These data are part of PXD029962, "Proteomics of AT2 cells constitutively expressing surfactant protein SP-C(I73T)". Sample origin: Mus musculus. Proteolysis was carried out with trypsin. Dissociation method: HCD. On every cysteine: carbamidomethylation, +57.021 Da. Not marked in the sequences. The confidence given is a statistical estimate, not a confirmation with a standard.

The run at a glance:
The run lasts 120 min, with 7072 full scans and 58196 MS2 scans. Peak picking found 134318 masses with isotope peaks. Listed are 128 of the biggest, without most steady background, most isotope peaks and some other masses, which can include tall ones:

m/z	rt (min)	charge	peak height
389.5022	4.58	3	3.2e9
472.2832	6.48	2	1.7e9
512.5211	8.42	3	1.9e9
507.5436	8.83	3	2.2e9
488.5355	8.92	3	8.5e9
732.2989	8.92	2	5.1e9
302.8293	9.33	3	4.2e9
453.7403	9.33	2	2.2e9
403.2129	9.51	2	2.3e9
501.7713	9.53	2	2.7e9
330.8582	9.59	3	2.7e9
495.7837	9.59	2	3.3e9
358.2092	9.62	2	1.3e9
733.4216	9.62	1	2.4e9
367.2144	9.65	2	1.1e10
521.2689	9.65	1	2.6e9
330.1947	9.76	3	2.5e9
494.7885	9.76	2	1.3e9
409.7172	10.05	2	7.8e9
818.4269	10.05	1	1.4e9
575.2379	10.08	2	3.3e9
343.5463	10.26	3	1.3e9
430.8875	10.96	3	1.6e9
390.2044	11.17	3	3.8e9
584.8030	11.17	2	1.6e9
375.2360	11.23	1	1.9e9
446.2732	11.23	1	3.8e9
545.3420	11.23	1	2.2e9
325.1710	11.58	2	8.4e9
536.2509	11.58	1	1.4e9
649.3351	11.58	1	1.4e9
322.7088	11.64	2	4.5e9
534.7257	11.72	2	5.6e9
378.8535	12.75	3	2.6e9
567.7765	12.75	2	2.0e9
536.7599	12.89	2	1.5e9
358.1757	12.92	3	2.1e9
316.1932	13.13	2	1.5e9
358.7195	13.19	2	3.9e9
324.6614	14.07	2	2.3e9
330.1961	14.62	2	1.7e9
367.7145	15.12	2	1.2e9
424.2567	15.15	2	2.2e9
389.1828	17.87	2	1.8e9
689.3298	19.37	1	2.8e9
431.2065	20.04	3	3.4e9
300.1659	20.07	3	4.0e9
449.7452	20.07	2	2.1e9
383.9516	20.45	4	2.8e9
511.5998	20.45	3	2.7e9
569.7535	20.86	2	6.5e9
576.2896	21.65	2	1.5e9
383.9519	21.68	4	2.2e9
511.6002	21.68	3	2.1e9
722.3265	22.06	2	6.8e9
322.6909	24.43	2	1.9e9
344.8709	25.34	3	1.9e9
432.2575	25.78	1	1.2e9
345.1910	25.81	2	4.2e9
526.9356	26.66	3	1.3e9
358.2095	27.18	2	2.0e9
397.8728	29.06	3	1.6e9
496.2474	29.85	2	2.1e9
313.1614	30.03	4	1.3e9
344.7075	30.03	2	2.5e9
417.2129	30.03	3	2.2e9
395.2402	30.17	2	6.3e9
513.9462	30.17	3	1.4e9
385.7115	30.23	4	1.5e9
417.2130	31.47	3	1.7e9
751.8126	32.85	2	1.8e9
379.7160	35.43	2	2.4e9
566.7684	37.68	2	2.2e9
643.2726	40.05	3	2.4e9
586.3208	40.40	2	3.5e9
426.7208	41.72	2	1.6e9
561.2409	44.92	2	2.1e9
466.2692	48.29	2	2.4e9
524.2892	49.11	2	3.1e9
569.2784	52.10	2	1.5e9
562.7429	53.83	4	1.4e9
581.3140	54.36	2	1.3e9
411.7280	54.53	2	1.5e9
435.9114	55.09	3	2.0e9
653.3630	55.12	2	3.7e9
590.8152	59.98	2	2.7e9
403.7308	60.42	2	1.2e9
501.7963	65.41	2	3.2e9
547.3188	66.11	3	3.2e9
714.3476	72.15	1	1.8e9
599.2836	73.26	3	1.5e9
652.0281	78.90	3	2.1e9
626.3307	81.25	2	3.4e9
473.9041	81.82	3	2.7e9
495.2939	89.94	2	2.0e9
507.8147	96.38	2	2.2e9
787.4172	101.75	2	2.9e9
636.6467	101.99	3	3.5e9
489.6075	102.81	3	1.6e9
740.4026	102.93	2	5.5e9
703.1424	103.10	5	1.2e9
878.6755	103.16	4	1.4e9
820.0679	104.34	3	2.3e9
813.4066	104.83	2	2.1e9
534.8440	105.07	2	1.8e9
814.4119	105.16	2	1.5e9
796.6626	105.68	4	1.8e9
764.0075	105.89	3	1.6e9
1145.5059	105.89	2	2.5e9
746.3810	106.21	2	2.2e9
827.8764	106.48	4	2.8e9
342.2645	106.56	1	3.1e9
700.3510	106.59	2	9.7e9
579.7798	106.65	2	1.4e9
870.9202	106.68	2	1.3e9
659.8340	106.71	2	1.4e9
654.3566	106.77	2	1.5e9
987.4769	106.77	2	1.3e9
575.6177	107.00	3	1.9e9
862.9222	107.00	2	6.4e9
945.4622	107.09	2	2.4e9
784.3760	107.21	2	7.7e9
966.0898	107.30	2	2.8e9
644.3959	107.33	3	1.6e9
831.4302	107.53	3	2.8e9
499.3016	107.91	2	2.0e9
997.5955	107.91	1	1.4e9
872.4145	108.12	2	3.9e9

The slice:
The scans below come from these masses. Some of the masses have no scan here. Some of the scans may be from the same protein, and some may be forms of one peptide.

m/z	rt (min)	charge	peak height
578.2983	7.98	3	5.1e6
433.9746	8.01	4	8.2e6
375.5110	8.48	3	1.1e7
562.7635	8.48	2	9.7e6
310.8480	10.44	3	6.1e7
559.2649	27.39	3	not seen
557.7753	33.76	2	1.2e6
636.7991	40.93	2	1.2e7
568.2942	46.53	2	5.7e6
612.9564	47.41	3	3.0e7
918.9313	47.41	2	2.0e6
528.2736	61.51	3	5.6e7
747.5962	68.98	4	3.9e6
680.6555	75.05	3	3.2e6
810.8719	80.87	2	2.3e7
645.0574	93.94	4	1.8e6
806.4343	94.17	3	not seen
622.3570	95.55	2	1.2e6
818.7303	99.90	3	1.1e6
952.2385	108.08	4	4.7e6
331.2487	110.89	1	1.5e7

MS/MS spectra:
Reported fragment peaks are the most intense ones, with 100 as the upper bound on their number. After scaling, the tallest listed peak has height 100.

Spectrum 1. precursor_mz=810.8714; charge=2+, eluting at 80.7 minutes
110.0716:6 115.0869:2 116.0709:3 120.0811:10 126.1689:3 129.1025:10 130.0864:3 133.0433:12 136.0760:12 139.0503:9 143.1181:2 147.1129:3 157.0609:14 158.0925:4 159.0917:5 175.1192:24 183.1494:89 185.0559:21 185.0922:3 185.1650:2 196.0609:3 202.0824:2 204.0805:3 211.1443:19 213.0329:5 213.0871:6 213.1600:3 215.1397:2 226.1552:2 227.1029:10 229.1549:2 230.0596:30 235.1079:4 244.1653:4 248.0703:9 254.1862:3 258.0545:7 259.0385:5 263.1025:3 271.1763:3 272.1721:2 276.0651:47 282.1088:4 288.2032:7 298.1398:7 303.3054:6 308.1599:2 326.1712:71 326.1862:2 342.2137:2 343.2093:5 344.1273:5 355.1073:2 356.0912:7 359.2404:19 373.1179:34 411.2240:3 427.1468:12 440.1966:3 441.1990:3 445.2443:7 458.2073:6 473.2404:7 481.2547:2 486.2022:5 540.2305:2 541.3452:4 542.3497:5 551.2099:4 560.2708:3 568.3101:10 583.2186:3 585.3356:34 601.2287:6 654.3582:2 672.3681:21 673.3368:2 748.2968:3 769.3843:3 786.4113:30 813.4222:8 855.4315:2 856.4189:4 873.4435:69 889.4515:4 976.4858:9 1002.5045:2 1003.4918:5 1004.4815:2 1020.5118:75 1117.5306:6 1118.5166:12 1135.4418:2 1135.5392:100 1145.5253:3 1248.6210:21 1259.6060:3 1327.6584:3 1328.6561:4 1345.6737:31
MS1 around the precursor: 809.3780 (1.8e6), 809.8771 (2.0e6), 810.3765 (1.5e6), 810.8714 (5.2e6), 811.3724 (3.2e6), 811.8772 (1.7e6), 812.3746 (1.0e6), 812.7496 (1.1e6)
Peptide: CDPIDFSNSPEALR (near certain, 99%)
Labelled peaks:
m/z 1135.5392: y(10)
m/z 183.1494: internal-PI-CO
m/z 1020.5118: y(9)
m/z 326.1712: internal-DPI
m/z 873.4435: y(8)
m/z 276.0651: b(2)
m/z 585.3356: y(5)
m/z 373.1179: b(3)
m/z 1345.6737: y(12)
m/z 786.4113: y(7)
m/z 175.1192: y(1)
m/z 672.3681: y(6)
m/z 1248.6210: y(11)
m/z 211.1443: internal-PI
m/z 359.2404: y(3)
m/z 133.0433: a(1)
m/z 1118.5166: y(10)-NH3
m/z 120.0811: F immonium
m/z 227.1029: internal-PE
m/z 568.3101: y(5)-NH3
m/z 248.0703: a(2)
m/z 258.0545: b(2)-H2O
m/z 473.2404: internal-PIDF
m/z 288.2032: y(2)
m/z 298.1398: internal-PEA
m/z 213.0871: internal-DP
m/z 1117.5306: y(10)-H2O
m/z 458.2073: a(4)
m/z 601.2287: b(5)
m/z 486.2022: b(4)
m/z 1003.4918: y(9)-NH3
m/z 235.1079: internal-FS
m/z 856.4189: y(8)-NH3
m/z 1328.6561: y(12)-NH3
m/z 158.0925: y(1)-NH3
m/z 263.1025: internal-DF
m/z 185.0922: internal-SP
m/z 411.2240: internal-PEAL
m/z 441.1990: internal-DPID
m/z 560.2708: internal-PIDFS
m/z 748.2968: b(6)
m/z 583.2186: b(5)-H2O
m/z 769.3843: y(7)-NH3
m/z 1327.6584: y(12)-H2O
m/z 271.1763: y(2)-NH3
m/z 1002.5045: y(9)-H2O
m/z 855.4315: y(8)-H2O
m/z 673.3368: y(12) 2+
m/z 355.1073: b(3)-H2O
m/z 202.0824: internal-SN
m/z 654.3582: y(6)-H2O
m/z 342.2137: y(3)-NH3

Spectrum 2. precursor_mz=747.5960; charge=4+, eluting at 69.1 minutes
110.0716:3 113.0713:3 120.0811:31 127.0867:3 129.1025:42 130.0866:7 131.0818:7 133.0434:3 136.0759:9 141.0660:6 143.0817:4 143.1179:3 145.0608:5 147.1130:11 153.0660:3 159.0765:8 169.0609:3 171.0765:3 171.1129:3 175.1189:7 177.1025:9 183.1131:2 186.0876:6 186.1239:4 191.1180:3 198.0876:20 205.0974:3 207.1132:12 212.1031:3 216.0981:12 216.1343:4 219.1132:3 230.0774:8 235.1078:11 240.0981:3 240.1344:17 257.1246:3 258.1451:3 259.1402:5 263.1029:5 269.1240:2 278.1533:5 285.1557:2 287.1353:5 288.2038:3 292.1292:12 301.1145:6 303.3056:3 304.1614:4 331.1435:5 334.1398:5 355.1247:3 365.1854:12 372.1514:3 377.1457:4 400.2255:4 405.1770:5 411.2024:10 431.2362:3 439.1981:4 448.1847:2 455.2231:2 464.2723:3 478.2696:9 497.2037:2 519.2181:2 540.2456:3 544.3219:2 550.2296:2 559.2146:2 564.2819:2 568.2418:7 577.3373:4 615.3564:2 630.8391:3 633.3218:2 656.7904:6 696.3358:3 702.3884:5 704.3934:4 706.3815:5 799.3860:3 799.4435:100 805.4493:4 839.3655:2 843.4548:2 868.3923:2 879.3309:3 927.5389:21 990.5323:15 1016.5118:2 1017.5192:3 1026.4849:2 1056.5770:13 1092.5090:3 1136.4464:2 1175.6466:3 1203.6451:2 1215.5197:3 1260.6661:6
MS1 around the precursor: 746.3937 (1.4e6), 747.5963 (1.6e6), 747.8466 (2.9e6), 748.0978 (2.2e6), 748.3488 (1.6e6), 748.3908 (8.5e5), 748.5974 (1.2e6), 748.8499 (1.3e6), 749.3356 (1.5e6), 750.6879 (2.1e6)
Peptide: ASGAFDNAAMSKECQDEGKGQVEVLSMK (very likely, 90%)
Labelled peaks:
m/z 129.1025: y(1)-H2O
m/z 120.0811: F immonium
m/z 198.0876: b(3)-H2O
m/z 990.5323: y(9)
m/z 365.1854: y(3)
m/z 216.0981: b(3)
m/z 147.1130: y(1)
m/z 478.2696: y(4)
m/z 159.0765: b(2)
m/z 131.0818: a(2)
m/z 130.0866: y(1)-NH3
m/z 301.1145: internal-DNA
m/z 141.0660: b(2)-H2O
m/z 334.1398: internal-AFD
m/z 706.3815: y(6)
m/z 287.1353: b(4)
m/z 278.1533: y(2)
m/z 259.1402: a(4)
m/z 577.3373: y(5)
m/z 377.1457: internal-FDN
m/z 805.4493: y(7)
m/z 1175.6466: y(11)
m/z 133.0434: C(cam) immonium
m/z 257.1246: internal-NAA
m/z 372.1514: internal-DNAA
m/z 1026.4849: y(18) 2+
m/z 448.1847: internal-AFDN
m/z 269.1240: b(4)-H2O
m/z 285.1557: internal-GQV

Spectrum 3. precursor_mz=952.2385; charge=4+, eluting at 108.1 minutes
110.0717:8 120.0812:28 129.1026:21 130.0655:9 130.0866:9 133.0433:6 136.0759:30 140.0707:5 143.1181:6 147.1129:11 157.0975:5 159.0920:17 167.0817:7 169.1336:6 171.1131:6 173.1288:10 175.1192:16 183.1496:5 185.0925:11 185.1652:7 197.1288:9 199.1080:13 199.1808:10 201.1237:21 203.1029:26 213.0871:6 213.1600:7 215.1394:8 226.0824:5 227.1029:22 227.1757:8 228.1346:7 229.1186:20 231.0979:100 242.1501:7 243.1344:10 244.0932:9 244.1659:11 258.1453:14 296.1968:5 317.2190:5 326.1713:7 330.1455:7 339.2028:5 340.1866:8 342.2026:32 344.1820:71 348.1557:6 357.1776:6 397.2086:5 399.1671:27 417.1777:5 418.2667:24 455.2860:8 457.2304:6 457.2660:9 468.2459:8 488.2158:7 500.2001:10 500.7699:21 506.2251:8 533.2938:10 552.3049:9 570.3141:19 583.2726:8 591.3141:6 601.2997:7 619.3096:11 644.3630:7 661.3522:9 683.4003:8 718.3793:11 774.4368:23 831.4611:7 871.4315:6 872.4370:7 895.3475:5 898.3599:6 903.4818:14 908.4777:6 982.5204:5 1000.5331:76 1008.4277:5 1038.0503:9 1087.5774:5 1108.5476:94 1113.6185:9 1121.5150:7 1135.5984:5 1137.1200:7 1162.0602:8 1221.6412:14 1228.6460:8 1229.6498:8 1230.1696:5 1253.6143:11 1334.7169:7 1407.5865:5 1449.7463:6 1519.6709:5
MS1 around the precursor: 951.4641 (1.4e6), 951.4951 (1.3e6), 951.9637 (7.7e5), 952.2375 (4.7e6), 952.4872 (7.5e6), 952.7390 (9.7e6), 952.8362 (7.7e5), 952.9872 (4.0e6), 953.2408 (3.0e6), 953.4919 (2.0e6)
Peptide: TELLPSYSALVLIEEHPEGTDPWDLPELQDTGIK (very likely, 90%)
Labelled peaks:
m/z 231.0979: b(2)
m/z 1000.5331: y(9)
m/z 344.1820: b(3)
m/z 136.0759: Y immonium
m/z 399.1671: internal-DPW
m/z 203.1029: a(2)
m/z 418.2667: y(4)
m/z 774.4368: y(7)
m/z 227.1029: internal-PE
m/z 201.1237: y(4)-NH3 2+
m/z 129.1026: y(1)-H2O
m/z 500.7699: y(9) 2+
m/z 229.1186: internal-DL
m/z 159.0920: W immonium
m/z 258.1453: y(5)-H2O 2+
m/z 903.4818: y(8)
m/z 199.1080: internal-PE-CO
m/z 147.1129: y(1)
m/z 619.3096: internal-PSYSAL
m/z 185.0925: internal-PS
m/z 533.2938: y(5)
m/z 500.2001: internal-PEGTD
m/z 199.1808: internal-LL-CO
m/z 243.1344: internal-EL
m/z 1113.6185: y(10)
m/z 661.3522: y(6)
m/z 457.2660: b(4)
m/z 244.0932: internal-QD
m/z 130.0866: y(1)-NH3
m/z 583.2726: internal-PELQD
m/z 227.1757: internal-LL
m/z 468.2459: internal-PELQ
m/z 215.1394: internal-EL-CO
m/z 340.1866: internal-LPE
m/z 506.2251: internal-PSYSA
m/z 455.2860: internal-VLIE
m/z 1229.6498: y(11) isotope
m/z 1228.6460: y(11)
m/z 110.0717: H immonium
m/z 242.1501: internal-LQ
m/z 185.1652: internal-LV-CO
m/z 326.1713: b(3)-H2O
m/z 167.0817: internal-PS-H2O
m/z 330.1455: internal-PSY-H2O
m/z 213.1600: internal-LV
m/z 348.1557: internal-PSY
m/z 357.1776: internal-LQD
m/z 143.1181: internal-GI-CO
m/z 213.0871: b(2)-H2O
m/z 171.1131: internal-GI
m/z 157.0975: internal-PS-CO
m/z 317.2190: y(3)
m/z 982.5204: y(9)-H2O

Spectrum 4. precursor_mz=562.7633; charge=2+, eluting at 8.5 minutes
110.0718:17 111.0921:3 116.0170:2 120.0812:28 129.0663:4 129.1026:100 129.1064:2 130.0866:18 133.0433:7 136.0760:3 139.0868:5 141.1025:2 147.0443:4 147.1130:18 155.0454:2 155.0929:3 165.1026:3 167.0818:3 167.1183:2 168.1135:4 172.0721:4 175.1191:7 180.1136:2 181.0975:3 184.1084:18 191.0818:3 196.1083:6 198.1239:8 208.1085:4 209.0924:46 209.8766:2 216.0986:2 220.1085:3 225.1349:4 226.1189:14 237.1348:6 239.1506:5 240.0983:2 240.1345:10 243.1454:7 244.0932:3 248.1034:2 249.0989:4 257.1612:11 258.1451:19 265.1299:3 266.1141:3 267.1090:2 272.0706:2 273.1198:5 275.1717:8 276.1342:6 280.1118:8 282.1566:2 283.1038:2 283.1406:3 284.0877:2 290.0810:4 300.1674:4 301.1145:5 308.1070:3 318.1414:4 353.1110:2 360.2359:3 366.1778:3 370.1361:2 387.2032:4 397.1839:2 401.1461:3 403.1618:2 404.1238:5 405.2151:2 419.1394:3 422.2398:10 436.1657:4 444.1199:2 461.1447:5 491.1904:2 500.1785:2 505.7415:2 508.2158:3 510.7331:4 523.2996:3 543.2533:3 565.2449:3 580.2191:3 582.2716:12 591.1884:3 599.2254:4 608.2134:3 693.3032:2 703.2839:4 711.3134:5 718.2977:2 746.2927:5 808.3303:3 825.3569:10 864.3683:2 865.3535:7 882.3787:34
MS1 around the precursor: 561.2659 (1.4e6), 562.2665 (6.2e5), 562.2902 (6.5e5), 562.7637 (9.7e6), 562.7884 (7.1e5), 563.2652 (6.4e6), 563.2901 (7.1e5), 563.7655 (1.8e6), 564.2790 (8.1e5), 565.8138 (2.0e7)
Peptide: NKGNECFQK (near certain, 99%)
Labelled peaks:
m/z 129.1026: y(1)-H2O
m/z 882.3787: y(7)
m/z 120.0812: F immonium
m/z 258.1451: y(2)-NH3
m/z 147.1130: y(1)
m/z 130.0866: y(1)-NH3
m/z 226.1189: b(2)-NH3
m/z 582.2716: y(4)
m/z 257.1612: y(2)-H2O
m/z 825.3569: y(6)
m/z 422.2398: y(3)
m/z 275.1717: y(2)
m/z 133.0433: C(cam) immonium
m/z 243.1454: b(2)
m/z 865.3535: y(7)-NH3
m/z 711.3134: y(5)
m/z 461.1447: internal-GNEC
m/z 404.1238: internal-NEC
m/z 301.1145: internal-GNE
m/z 703.2839: b(6)
m/z 300.1674: b(3)
m/z 436.1657: internal-CFQ
m/z 225.1349: b(2)-H2O
m/z 283.1406: b(3)-NH3
m/z 808.3303: y(6)-NH3
m/z 543.2533: b(5)
m/z 565.2449: y(4)-NH3
m/z 505.7415: y(8) 2+
m/z 283.1038: internal-GNE-H2O
m/z 693.3032: y(5)-H2O
m/z 864.3683: y(7)-H2O
m/z 282.1566: b(3)-H2O
m/z 397.1839: b(4)-NH3
m/z 405.2151: y(3)-NH3

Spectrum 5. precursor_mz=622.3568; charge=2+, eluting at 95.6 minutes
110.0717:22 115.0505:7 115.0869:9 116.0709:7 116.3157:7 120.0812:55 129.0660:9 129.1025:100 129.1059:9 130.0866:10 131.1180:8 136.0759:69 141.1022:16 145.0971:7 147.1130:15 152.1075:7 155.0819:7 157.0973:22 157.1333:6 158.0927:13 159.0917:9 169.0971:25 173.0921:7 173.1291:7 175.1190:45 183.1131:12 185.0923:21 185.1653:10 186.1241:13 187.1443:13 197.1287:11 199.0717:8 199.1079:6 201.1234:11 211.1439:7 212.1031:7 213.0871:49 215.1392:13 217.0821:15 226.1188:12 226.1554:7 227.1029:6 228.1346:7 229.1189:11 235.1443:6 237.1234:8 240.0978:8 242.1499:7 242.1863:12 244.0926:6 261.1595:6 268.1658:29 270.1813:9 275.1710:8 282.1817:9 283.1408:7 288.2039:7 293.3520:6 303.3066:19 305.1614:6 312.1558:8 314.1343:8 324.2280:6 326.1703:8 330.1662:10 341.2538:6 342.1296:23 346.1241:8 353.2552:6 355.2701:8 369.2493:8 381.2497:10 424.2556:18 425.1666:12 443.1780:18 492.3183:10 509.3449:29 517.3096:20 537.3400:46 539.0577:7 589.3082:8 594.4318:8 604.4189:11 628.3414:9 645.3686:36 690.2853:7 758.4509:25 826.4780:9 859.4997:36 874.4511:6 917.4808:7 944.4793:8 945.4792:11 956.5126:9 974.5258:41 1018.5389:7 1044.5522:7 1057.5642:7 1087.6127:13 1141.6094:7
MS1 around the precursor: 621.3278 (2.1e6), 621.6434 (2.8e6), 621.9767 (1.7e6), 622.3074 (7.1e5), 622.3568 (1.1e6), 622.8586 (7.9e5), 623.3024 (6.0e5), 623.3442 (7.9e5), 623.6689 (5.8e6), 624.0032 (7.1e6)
Peptide: GVLDTLQTQLR (near certain, 99%)
Labelled peaks:
m/z 129.1025: a(2)
m/z 175.1190: y(1)
m/z 974.5258: y(8)
m/z 645.3686: y(5)
m/z 859.4997: y(7)
m/z 758.4509: y(6)
m/z 157.0973: b(2)
m/z 517.3096: y(4)
m/z 1087.6127: y(9)
m/z 158.0927: y(1)-NH3
m/z 242.1863: a(3)
m/z 330.1662: internal-LDT
m/z 956.5126: b(9)
m/z 628.3414: y(5)-NH3
m/z 270.1813: b(3)
m/z 312.1558: internal-LDT-H2O
m/z 288.2039: y(2)

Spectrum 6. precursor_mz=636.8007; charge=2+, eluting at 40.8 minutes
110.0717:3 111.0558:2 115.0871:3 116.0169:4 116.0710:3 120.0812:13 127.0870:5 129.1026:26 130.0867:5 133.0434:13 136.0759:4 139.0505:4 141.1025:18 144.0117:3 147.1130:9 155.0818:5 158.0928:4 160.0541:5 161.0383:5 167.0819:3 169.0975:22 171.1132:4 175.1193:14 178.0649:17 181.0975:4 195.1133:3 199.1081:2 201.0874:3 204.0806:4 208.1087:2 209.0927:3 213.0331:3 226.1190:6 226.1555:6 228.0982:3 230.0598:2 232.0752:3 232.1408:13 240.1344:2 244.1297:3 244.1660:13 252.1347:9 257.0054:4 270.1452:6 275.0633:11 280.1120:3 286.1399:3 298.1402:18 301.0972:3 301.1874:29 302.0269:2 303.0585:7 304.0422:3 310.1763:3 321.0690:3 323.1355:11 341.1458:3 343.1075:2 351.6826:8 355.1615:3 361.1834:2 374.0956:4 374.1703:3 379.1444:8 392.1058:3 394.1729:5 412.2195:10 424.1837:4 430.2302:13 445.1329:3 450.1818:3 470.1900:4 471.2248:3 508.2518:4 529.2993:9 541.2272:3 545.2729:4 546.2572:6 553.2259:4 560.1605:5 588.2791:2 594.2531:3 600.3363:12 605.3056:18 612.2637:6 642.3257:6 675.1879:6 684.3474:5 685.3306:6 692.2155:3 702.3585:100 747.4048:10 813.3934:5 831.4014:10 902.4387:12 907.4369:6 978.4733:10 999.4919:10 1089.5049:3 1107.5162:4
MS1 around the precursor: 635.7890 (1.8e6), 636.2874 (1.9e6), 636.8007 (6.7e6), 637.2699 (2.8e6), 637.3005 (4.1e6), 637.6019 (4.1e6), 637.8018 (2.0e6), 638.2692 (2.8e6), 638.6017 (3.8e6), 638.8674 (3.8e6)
Peptide: GDTPAEPPFEGR (near certain, 99%)
Labelled peaks:
m/z 702.3585: y(6)
m/z 298.1402: internal-PAE
m/z 605.3056: y(5)
m/z 175.1193: y(1)
m/z 232.1408: y(2)
m/z 120.0812: F immonium
m/z 902.4387: y(8)
m/z 831.4014: y(7)
m/z 999.4919: y(9)
m/z 252.1347: internal-TPA-H2O
m/z 351.6826: y(6) 2+
m/z 685.3306: y(6)-NH3
m/z 270.1452: internal-TPA
m/z 813.3934: y(7)-H2O
m/z 684.3474: y(6)-H2O
m/z 158.0928: y(1)-NH3
m/z 424.1837: b(5)-H2O
m/z 553.2259: b(6)-H2O
m/z 508.2518: y(4)
m/z 471.2248: internal-EPPF
m/z 374.1703: internal-PFE
m/z 361.1834: y(3)
m/z 588.2791: y(5)-NH3

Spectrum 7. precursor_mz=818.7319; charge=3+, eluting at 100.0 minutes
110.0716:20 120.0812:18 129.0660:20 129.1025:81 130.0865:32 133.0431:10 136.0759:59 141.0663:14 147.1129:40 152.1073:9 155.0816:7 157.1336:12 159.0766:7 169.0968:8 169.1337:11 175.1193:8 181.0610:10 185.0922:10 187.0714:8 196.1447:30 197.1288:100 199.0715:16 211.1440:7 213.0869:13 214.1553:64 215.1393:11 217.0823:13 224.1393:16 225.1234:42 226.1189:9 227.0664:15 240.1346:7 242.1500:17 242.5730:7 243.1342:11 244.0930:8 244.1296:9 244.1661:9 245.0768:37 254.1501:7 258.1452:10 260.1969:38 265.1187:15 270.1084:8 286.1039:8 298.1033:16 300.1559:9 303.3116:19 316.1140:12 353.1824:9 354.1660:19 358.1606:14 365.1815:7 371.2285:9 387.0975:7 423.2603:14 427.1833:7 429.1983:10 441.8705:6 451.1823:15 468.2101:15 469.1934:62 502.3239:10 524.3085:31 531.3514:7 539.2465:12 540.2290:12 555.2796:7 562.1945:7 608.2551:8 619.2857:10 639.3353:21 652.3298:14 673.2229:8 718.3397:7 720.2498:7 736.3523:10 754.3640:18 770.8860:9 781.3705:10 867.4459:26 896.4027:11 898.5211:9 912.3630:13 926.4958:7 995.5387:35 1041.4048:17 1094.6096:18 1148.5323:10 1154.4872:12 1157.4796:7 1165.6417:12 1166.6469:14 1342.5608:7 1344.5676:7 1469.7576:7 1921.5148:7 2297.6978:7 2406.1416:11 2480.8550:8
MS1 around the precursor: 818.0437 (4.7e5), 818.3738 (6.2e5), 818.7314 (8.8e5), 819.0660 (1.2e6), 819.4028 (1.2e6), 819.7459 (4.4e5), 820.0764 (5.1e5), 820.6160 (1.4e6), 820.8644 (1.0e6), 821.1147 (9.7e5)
Peptide: QLEDAIEDCTNAVKLDDTYIK (near certain, 99%)
Labelled peaks:
m/z 129.1025: y(1)-H2O
m/z 214.1553: a(2)
m/z 469.1934: b(4)-NH3
m/z 136.0759: Y immonium
m/z 225.1234: b(2)-NH3
m/z 147.1129: y(1)
m/z 260.1969: y(2)
m/z 245.0768: internal-ED
m/z 995.5387: y(8)
m/z 130.0865: y(1)-NH3
m/z 524.3085: y(4)
m/z 867.4459: y(7)
m/z 639.3353: y(5)
m/z 354.1660: b(3)-NH3
m/z 754.3640: y(6)
m/z 1094.6096: y(9)
m/z 242.1500: b(2)
m/z 298.1033: internal-EDA-H2O
m/z 199.0715: internal-DT-H2O
m/z 224.1393: b(2)-H2O
m/z 468.2101: b(4)-H2O
m/z 227.0664: internal-ED-H2O
m/z 265.1187: internal-TY
m/z 358.1606: internal-LED
m/z 1166.6469: y(10) isotope
m/z 652.3298: b(6)-H2O
m/z 423.2603: y(3)
m/z 217.0823: internal-DT
m/z 540.2290: b(5)-NH3
m/z 316.1140: internal-EDA
m/z 539.2465: b(5)-H2O
m/z 1165.6417: y(10)
m/z 215.1393: internal-LE-CO
m/z 243.1342: internal-LE
m/z 896.4027: b(8)-H2O
m/z 133.0431: C(cam) immonium
m/z 781.3705: b(7)-H2O
m/z 736.3523: y(6)-H2O
m/z 429.1983: internal-LEDA
m/z 353.1824: b(3)-H2O
m/z 770.8860: y(13) 2+
m/z 300.1559: internal-DAI
m/z 187.0714: internal-DA
m/z 159.0766: internal-DA-CO
m/z 1157.4796: b(10)-H2O
m/z 1342.5608: b(12)-H2O

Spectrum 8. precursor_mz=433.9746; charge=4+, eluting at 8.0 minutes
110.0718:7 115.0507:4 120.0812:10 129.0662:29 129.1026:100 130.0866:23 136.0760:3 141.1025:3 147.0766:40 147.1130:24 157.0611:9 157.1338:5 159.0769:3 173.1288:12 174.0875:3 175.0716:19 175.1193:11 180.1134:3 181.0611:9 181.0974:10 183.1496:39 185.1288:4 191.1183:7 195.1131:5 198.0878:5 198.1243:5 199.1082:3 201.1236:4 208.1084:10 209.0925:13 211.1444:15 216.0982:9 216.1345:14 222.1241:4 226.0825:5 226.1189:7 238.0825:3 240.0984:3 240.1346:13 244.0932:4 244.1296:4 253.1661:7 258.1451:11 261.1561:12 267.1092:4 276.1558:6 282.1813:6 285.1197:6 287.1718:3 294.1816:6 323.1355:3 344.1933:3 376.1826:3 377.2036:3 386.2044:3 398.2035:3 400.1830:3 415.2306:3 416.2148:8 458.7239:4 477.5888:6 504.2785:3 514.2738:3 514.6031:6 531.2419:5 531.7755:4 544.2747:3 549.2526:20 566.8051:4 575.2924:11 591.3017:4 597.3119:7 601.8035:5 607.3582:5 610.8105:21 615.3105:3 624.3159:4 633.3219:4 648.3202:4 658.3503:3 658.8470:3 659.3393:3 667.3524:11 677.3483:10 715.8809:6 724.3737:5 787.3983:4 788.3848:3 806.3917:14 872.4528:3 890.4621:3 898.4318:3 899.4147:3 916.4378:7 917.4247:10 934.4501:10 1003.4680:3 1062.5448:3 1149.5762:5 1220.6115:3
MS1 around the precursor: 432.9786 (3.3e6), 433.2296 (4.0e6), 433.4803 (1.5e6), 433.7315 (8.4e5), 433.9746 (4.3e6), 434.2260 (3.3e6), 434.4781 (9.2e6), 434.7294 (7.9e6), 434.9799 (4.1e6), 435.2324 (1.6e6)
Peptide: SSQPLASKQEKDGTEK (near certain, 99%)
Labelled peaks:
m/z 129.1026: y(1)-H2O
m/z 147.0766: a(2)
m/z 147.1130: y(1)
m/z 130.0866: y(1)-NH3
m/z 610.8105: y(11) 2+
m/z 549.2526: y(5)
m/z 175.0716: b(2)
m/z 806.3917: y(7)
m/z 667.3524: y(12) 2+
m/z 575.2924: y(10) 2+
m/z 258.1451: y(2)-H2O
m/z 677.3483: y(6)
m/z 934.4501: y(8)
m/z 917.4247: y(8)-NH3
m/z 157.0611: b(2)-H2O
m/z 416.2148: y(4)-H2O
m/z 916.4378: y(8)-H2O
m/z 477.5888: y(13) 3+
m/z 285.1197: b(3)-H2O
m/z 282.1813: internal-PLA
m/z 715.8809: y(13) 2+
m/z 276.1558: y(2)
m/z 1149.5762: y(10)
m/z 601.8035: y(11)-H2O 2+
m/z 531.2419: y(5)-H2O
m/z 531.7755: y(9) 2+
m/z 458.7239: y(8)-H2O 2+
m/z 415.2306: internal-ASKQ
m/z 788.3848: y(7)-H2O
m/z 344.1933: internal-SKQ
m/z 1220.6115: y(11)
m/z 400.1830: b(4)
m/z 377.2036: y(3)
m/z 287.1718: internal-ASK
m/z 1062.5448: y(9)
m/z 658.8470: y(12)-H2O 2+ isotope
m/z 386.2044: internal-KQE
m/z 658.3503: y(12)-H2O 2+
m/z 659.3393: y(6)-H2O

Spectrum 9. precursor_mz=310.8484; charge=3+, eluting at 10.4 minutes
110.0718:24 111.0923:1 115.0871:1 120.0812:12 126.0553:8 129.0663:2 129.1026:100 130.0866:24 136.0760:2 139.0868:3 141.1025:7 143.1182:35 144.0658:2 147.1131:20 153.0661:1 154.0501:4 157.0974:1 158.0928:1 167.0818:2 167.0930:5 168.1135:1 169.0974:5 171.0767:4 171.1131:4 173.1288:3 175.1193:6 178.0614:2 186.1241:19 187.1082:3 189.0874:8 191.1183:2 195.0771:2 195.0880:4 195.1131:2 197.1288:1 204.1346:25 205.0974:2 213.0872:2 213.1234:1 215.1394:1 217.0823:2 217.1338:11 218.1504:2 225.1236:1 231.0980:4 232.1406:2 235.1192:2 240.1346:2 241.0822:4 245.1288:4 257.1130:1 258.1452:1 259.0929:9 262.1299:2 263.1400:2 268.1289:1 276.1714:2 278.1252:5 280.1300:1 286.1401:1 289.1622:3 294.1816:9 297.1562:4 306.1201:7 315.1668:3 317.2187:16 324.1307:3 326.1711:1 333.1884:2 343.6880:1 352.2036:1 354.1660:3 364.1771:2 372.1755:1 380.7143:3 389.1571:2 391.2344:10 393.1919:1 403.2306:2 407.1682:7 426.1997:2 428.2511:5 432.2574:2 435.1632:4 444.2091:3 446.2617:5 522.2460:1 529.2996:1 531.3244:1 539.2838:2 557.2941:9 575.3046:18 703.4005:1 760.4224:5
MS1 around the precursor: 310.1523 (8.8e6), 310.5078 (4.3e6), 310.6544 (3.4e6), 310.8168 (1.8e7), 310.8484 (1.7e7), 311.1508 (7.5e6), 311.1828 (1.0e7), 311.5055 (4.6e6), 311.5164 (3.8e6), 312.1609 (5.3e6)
Peptide: AVGKEELGK (near certain, 99%)
Labelled peaks:
m/z 129.1026: y(1)-H2O
m/z 143.1182: a(2)
m/z 204.1346: y(2)
m/z 130.0866: y(1)-NH3
m/z 147.1131: y(1)
m/z 186.1241: y(2)-H2O
m/z 575.3046: y(5)
m/z 317.2187: y(3)
m/z 557.2941: y(5)-H2O
m/z 428.2511: y(4)-H2O
m/z 446.2617: y(4)
m/z 760.4224: y(7)
m/z 297.1562: internal-GKE-H2O
m/z 171.1131: b(2)
m/z 380.7143: y(7) 2+
m/z 315.1668: internal-GKE
m/z 187.1082: y(2)-NH3
m/z 444.2091: internal-GKEE
m/z 354.1660: internal-EEL-H2O
m/z 372.1755: internal-EEL
m/z 343.6880: y(6)-NH3 2+
m/z 352.2036: y(6) 2+
m/z 703.4005: y(6)

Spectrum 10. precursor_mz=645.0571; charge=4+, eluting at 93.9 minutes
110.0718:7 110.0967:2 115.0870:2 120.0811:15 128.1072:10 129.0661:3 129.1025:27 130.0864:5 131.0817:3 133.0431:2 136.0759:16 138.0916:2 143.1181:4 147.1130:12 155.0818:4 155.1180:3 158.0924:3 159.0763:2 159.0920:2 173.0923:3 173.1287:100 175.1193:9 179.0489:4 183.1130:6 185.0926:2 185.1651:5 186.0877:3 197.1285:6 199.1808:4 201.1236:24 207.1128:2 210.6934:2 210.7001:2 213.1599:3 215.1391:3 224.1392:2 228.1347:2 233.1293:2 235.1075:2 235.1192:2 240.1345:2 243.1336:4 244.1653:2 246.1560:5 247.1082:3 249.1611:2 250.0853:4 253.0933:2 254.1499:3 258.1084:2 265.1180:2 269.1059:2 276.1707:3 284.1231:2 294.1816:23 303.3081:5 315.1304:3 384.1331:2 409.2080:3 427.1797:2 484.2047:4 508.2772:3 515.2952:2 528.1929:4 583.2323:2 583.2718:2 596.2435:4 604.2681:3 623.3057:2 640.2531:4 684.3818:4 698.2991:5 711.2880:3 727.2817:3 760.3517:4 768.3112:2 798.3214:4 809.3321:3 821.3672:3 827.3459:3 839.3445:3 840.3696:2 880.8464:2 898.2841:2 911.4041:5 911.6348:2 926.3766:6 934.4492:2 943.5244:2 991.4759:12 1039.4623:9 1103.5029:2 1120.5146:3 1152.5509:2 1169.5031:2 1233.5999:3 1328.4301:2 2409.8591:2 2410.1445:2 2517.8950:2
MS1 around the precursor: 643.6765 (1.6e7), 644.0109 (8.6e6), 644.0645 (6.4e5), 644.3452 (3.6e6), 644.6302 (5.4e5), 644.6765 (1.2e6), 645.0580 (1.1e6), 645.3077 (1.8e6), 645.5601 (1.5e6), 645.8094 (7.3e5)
Peptide: unknown

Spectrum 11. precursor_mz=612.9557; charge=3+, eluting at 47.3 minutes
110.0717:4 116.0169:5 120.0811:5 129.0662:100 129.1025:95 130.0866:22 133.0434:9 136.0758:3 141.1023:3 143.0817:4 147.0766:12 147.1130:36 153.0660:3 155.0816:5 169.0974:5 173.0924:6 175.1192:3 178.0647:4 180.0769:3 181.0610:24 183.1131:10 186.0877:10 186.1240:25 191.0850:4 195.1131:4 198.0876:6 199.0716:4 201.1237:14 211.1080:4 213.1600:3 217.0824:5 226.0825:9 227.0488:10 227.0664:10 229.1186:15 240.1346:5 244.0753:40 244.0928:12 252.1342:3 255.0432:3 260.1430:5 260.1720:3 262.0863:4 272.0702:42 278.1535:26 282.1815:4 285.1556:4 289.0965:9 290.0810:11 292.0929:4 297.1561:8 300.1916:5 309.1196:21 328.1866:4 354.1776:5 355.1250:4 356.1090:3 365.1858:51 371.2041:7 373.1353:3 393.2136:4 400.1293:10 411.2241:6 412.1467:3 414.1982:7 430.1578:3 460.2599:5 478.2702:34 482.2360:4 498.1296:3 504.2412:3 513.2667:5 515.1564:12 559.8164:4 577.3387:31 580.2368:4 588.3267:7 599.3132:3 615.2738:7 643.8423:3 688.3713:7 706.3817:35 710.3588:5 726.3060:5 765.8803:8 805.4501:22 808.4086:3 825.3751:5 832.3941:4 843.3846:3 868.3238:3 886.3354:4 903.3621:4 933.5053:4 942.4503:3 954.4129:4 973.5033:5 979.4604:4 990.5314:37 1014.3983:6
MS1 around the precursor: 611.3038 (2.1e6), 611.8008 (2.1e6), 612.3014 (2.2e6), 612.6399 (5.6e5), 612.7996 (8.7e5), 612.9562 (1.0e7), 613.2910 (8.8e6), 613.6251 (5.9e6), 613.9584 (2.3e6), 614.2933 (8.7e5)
Against scan 2, the neutral mass is about 1150.51 Da lighter. Recurring here: scan 2's y(1), y(2), y(3), y(4), y(5), y(6), y(7) and y(9).
Peptide: ECQDEGKGQVEVLSMK (near certain, 99%)
Labelled peaks:
m/z 129.1025: y(1)-H2O
m/z 365.1858: y(3)
m/z 272.0702: b(2)-H2O
m/z 990.5314: y(9)
m/z 147.1130: y(1)
m/z 706.3817: y(6)
m/z 478.2702: y(4)
m/z 577.3387: y(5)
m/z 278.1535: y(2)
m/z 805.4501: y(7)
m/z 130.0866: y(1)-NH3
m/z 515.1564: b(4)-H2O
m/z 290.0810: b(2)
m/z 400.1293: b(3)-H2O
m/z 133.0434: C(cam) immonium
m/z 765.8803: y(14)-NH3 2+
m/z 688.3713: y(6)-H2O
m/z 371.2041: internal-GKGQ
m/z 414.1982: internal-GQVE
m/z 588.3267: y(11) 2+
m/z 1014.3983: b(9)-H2O
m/z 300.1916: internal-VLS
m/z 973.5033: y(9)-NH3
m/z 460.2599: y(4)-H2O
m/z 260.1430: y(2)-H2O
m/z 710.3588: y(13) 2+
m/z 282.1815: internal-VLS-H2O
m/z 262.0863: a(2)
m/z 328.1866: internal-VEV
m/z 355.1250: internal-QDE-H2O
m/z 933.5053: y(8)
m/z 559.8164: y(10) 2+
m/z 285.1556: internal-GQV
m/z 886.3354: b(8)-H2O
m/z 373.1353: internal-QDE
m/z 643.8423: y(12)-H2O 2+
m/z 430.1578: internal-QDEG

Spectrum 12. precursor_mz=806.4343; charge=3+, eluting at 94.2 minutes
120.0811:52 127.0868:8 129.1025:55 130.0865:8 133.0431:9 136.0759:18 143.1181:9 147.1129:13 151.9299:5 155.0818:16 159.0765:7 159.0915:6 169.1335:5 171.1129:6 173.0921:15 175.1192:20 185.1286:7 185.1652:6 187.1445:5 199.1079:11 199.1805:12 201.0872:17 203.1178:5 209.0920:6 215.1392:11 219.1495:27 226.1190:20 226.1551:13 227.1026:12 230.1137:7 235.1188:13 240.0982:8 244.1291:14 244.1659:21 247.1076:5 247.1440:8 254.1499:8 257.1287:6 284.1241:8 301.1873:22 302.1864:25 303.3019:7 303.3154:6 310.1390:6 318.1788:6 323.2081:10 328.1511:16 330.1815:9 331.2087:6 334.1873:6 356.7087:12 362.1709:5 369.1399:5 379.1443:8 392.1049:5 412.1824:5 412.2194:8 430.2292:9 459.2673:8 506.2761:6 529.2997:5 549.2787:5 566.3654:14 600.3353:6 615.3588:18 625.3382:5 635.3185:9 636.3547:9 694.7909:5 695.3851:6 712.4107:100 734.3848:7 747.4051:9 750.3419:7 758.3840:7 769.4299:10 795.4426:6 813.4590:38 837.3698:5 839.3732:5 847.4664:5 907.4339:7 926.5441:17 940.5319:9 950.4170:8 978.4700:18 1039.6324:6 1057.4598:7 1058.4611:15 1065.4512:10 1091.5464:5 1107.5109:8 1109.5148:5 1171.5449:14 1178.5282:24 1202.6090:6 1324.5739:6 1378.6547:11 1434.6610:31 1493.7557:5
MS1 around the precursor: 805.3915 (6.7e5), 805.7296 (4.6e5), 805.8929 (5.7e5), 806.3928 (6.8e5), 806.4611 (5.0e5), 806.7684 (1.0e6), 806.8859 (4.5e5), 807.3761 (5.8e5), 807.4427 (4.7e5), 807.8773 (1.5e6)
Peptide: AETQSQPHVLSAELLTPGVQGVR (near certain, 99%)
Labelled peaks:
m/z 712.4107: y(7)
m/z 813.4590: y(8)
m/z 175.1192: y(1)
m/z 615.3588: y(6)
m/z 978.4700: b(9)
m/z 201.0872: b(2)
m/z 926.5441: y(9)
m/z 173.0921: a(2)
m/z 356.7087: y(7) 2+
m/z 1378.6547: b(13)
m/z 459.2673: y(4)
m/z 284.1241: b(3)-H2O
m/z 254.1499: internal-PGV
m/z 334.1873: internal-PHV
m/z 795.4426: y(8)-H2O
m/z 695.3851: y(7)-NH3
m/z 1039.6324: y(10)
m/z 331.2087: y(3)
m/z 1091.5464: b(10)
m/z 412.1824: b(4)-H2O

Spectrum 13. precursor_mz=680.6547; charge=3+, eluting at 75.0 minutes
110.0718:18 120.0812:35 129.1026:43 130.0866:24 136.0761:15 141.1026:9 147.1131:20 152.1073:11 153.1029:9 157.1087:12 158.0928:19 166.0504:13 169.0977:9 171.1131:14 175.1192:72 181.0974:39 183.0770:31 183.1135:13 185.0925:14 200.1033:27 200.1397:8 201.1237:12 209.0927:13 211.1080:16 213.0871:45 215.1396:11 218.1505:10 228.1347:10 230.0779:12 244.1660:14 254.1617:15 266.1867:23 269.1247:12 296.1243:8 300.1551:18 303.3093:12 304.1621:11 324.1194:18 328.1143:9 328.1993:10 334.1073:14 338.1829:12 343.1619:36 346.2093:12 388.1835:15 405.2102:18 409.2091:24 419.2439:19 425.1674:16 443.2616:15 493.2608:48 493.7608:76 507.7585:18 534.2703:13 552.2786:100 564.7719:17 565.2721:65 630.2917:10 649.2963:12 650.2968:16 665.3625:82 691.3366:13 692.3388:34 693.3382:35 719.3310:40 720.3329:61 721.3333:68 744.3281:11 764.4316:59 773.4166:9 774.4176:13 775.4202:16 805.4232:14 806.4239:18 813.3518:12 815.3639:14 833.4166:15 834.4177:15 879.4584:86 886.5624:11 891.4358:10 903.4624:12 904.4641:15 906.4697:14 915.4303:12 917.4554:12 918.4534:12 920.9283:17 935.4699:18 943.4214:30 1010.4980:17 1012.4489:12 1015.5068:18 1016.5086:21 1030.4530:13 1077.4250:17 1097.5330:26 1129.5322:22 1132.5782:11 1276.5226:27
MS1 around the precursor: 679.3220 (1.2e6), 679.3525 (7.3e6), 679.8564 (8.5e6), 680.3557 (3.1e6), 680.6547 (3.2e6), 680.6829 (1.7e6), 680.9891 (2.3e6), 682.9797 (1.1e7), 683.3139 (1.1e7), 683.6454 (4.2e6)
Peptide: AQNDRETQSMDVIFTER (near certain, 99%)
Labelled peaks:
m/z 552.2786: y(4)
m/z 879.4584: y(7)
m/z 665.3625: y(5)
m/z 175.1192: y(1)
m/z 764.4316: y(6)
m/z 120.0812: F immonium
m/z 183.0770: b(2)-NH3
m/z 943.4214: b(8)
m/z 1276.5226: b(11)
m/z 200.1033: b(2)
m/z 1097.5330: y(9)
m/z 158.0928: y(1)-NH3
m/z 405.2102: y(3)
m/z 1010.4980: y(8)
m/z 920.9283: y(15) 2+
m/z 388.1835: y(3)-NH3
m/z 815.3639: b(7)
m/z 334.1073: internal-SMD
m/z 1030.4530: b(9)
m/z 534.2703: y(4)-H2O
m/z 157.1087: y(1)-H2O
m/z 1012.4489: b(9)-H2O
m/z 915.4303: a(8)
m/z 304.1621: y(2)

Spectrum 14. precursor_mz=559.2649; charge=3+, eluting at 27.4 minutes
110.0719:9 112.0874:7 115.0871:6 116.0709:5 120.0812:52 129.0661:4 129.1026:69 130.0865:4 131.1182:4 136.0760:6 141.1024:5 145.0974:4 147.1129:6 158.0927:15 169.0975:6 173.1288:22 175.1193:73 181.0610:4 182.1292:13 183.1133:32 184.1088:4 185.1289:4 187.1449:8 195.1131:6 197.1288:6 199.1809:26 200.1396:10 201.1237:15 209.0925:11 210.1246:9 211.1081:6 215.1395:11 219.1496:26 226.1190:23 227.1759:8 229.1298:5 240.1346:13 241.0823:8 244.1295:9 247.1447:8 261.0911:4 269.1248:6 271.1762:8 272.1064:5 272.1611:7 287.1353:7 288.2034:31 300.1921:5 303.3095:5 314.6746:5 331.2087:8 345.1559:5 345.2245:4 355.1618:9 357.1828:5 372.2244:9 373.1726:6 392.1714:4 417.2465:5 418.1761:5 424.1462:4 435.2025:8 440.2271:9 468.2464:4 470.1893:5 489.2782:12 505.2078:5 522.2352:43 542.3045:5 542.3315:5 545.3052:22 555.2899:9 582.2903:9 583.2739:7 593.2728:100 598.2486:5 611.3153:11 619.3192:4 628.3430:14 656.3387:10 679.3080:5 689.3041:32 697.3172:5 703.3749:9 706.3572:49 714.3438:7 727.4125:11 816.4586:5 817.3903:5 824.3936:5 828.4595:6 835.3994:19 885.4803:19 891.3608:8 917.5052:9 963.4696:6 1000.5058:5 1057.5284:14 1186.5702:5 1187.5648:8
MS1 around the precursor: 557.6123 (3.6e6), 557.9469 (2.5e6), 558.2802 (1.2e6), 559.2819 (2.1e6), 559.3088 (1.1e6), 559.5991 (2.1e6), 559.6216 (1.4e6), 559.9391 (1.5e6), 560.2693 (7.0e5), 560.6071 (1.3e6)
Peptide: [Gln->pyro-Glu]-QVKEDNQEIASM[Oxidation]ER (toss-up, 55%)
Labelled peaks:
m/z 175.1193: y(1)
m/z 183.1133: a(2)
m/z 158.0927: y(1)-NH3
m/z 287.1353: y(2)-NH3
m/z 583.2739: b(5)
m/z 112.0874: R-NH3 immonium
m/z 211.1081: b(2)
m/z 679.3080: b(6)-H2O
m/z 697.3172: b(6)
m/z 468.2464: b(4)

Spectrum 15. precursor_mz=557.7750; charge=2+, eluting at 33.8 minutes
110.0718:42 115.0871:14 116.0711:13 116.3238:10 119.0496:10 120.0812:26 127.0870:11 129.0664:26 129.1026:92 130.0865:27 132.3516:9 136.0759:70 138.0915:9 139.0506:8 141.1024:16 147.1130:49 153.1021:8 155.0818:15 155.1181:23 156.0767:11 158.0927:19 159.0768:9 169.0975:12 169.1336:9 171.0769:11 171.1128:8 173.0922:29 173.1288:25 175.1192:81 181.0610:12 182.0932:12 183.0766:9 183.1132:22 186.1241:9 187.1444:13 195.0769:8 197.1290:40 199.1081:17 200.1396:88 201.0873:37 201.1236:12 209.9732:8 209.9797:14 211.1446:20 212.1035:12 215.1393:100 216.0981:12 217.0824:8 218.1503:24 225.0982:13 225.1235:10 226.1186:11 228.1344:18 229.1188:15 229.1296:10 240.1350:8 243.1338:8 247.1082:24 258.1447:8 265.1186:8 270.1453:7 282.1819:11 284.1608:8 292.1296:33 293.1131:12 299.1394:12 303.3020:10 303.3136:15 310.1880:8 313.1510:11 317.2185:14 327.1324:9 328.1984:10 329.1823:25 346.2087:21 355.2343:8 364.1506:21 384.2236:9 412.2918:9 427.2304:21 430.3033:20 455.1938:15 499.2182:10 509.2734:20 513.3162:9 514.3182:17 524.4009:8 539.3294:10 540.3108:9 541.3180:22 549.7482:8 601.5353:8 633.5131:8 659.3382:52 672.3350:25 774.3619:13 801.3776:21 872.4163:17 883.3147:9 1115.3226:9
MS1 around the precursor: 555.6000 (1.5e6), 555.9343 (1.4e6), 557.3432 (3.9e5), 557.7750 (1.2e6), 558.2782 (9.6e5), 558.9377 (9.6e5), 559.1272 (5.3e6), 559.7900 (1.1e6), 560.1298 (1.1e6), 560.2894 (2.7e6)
Peptide: ELAEYYQAK (near certain, 99%)
Labelled peaks:
m/z 215.1393: a(2)
m/z 129.1026: y(1)-H2O
m/z 200.1396: y(2)-H2O
m/z 136.0759: Y immonium
m/z 147.1130: y(1)
m/z 130.0865: y(1)-NH3
m/z 672.3350: y(5)
m/z 329.1823: y(3)-NH3
m/z 218.1503: y(2)
m/z 364.1506: internal-AEY
m/z 346.2087: y(3)
m/z 801.3776: y(6)
m/z 509.2734: y(4)
m/z 872.4163: y(7)
m/z 455.1938: internal-YYQ
m/z 201.1236: y(2)-NH3
m/z 328.1984: y(3)-H2O
m/z 225.1235: b(2)-H2O
m/z 243.1338: b(2)

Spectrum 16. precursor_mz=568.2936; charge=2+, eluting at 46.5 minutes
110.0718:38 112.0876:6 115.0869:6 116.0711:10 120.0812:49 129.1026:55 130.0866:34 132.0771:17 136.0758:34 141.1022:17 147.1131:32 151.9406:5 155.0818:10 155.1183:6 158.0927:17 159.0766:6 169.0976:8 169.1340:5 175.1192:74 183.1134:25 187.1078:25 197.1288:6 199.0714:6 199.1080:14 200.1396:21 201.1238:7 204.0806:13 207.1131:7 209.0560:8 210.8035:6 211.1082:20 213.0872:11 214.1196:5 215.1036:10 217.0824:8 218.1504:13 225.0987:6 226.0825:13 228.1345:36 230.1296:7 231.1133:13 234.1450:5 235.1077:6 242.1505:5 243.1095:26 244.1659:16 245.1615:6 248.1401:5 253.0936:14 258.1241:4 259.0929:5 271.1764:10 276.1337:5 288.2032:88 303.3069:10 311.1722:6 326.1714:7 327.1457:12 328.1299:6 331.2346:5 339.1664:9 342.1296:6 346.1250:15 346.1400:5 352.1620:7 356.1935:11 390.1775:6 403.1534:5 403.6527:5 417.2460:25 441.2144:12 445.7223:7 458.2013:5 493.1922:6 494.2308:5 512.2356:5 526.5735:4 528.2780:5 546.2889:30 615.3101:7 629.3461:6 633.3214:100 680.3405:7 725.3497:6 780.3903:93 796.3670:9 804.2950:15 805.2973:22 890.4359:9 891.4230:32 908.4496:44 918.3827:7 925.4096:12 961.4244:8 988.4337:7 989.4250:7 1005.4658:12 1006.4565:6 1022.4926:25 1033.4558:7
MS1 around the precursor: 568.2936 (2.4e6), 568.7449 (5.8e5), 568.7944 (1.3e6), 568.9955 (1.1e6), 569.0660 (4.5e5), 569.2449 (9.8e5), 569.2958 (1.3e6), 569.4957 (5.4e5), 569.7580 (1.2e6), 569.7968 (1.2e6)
Peptide: INQFSEEIR (near certain, 99%)
Labelled peaks:
m/z 633.3214: y(5)
m/z 780.3903: y(6)
m/z 288.2032: y(2)
m/z 175.1192: y(1)
m/z 120.0812: F immonium
m/z 908.4496: y(7)
m/z 228.1345: b(2)
m/z 891.4230: y(7)-NH3
m/z 546.2889: y(4)
m/z 243.1095: internal-NQ
m/z 1022.4926: y(8)
m/z 417.2460: y(3)
m/z 200.1396: a(2)
m/z 211.1082: b(2)-NH3
m/z 158.0927: y(1)-NH3
m/z 346.1250: internal-SEE
m/z 1005.4658: y(8)-NH3
m/z 356.1935: b(3)
m/z 271.1764: y(2)-NH3
m/z 339.1664: b(3)-NH3
m/z 890.4359: y(7)-H2O
m/z 217.0824: internal-SE
m/z 445.7223: y(7)-H2O 2+
m/z 207.1131: internal-FS-CO
m/z 615.3101: y(5)-H2O
m/z 112.0876: R-NH3 immonium
m/z 199.0714: internal-SE-H2O
m/z 235.1077: internal-FS
m/z 493.1922: internal-FSEE
m/z 390.1775: internal-NQF
m/z 276.1337: internal-QF
m/z 528.2780: y(4)-H2O
m/z 259.0929: internal-EE
m/z 248.1401: internal-QF-CO

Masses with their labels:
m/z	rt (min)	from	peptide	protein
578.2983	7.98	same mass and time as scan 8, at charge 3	SSQPLASKQEKDGTEK	Hmga1
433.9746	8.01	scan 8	SSQPLASKQEKDGTEK	Hmga1
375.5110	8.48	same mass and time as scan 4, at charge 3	NKGNECFQK	Stip1
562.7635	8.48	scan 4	NKGNECFQK	Stip1
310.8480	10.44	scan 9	AVGKEELGK	Hyou1
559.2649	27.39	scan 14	[Gln->pyro-Glu]-QVKEDNQEIASM[Oxidation]ER (uncertain)	Ift74, if the peptide is right
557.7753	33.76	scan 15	ELAEYYQAK	Ofd1
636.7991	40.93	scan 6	GDTPAEPPFEGR	Bcam
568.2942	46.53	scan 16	INQFSEEIR	Ift74
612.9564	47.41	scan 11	ECQDEGKGQVEVLSMK	Slc34a2
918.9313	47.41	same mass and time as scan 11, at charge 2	ECQDEGKGQVEVLSMK	Slc34a2
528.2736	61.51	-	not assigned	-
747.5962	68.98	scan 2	ASGAFDNAAMSKECQDEGKGQVEVLSMK	Slc34a2
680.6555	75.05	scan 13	AQNDRETQSMDVIFTER	Ift74
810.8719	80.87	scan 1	CDPIDFSNSPEALR	Elovl1
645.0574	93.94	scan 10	not assigned	-
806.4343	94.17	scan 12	AETQSQPHVLSAELLTPGVQGVR	Skt
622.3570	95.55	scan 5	GVLDTLQTQLR	Ofd1
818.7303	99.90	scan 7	QLEDAIEDCTNAVKLDDTYIK	Dnajc7
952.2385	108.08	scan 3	TELLPSYSALVLIEEHPEGTDPWDLPELQDTGIK	Slc34a2
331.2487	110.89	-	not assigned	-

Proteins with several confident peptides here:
- Scans 2, 3 and 11: 3 peptides of Sodium-dependent phosphate transport protein 2B (Slc34a2, Q9DBP0). These scans cover residues 48-81 and 662-689 of its 697 residues.
- Scans 5 and 15: 2 peptides of Centriole and centriolar satellite protein OFD1 (Ofd1, Q80Z25). These scans cover residues 30-40 and 145-153 of its 1017 residues.
- Scans 13 and 16: 2 peptides of Intraflagellar transport protein 74 homolog (Ift74, Q8BKE9). These scans cover residues 178-194 and 333-341 of its 600 residues. Scan 14 may belong here too.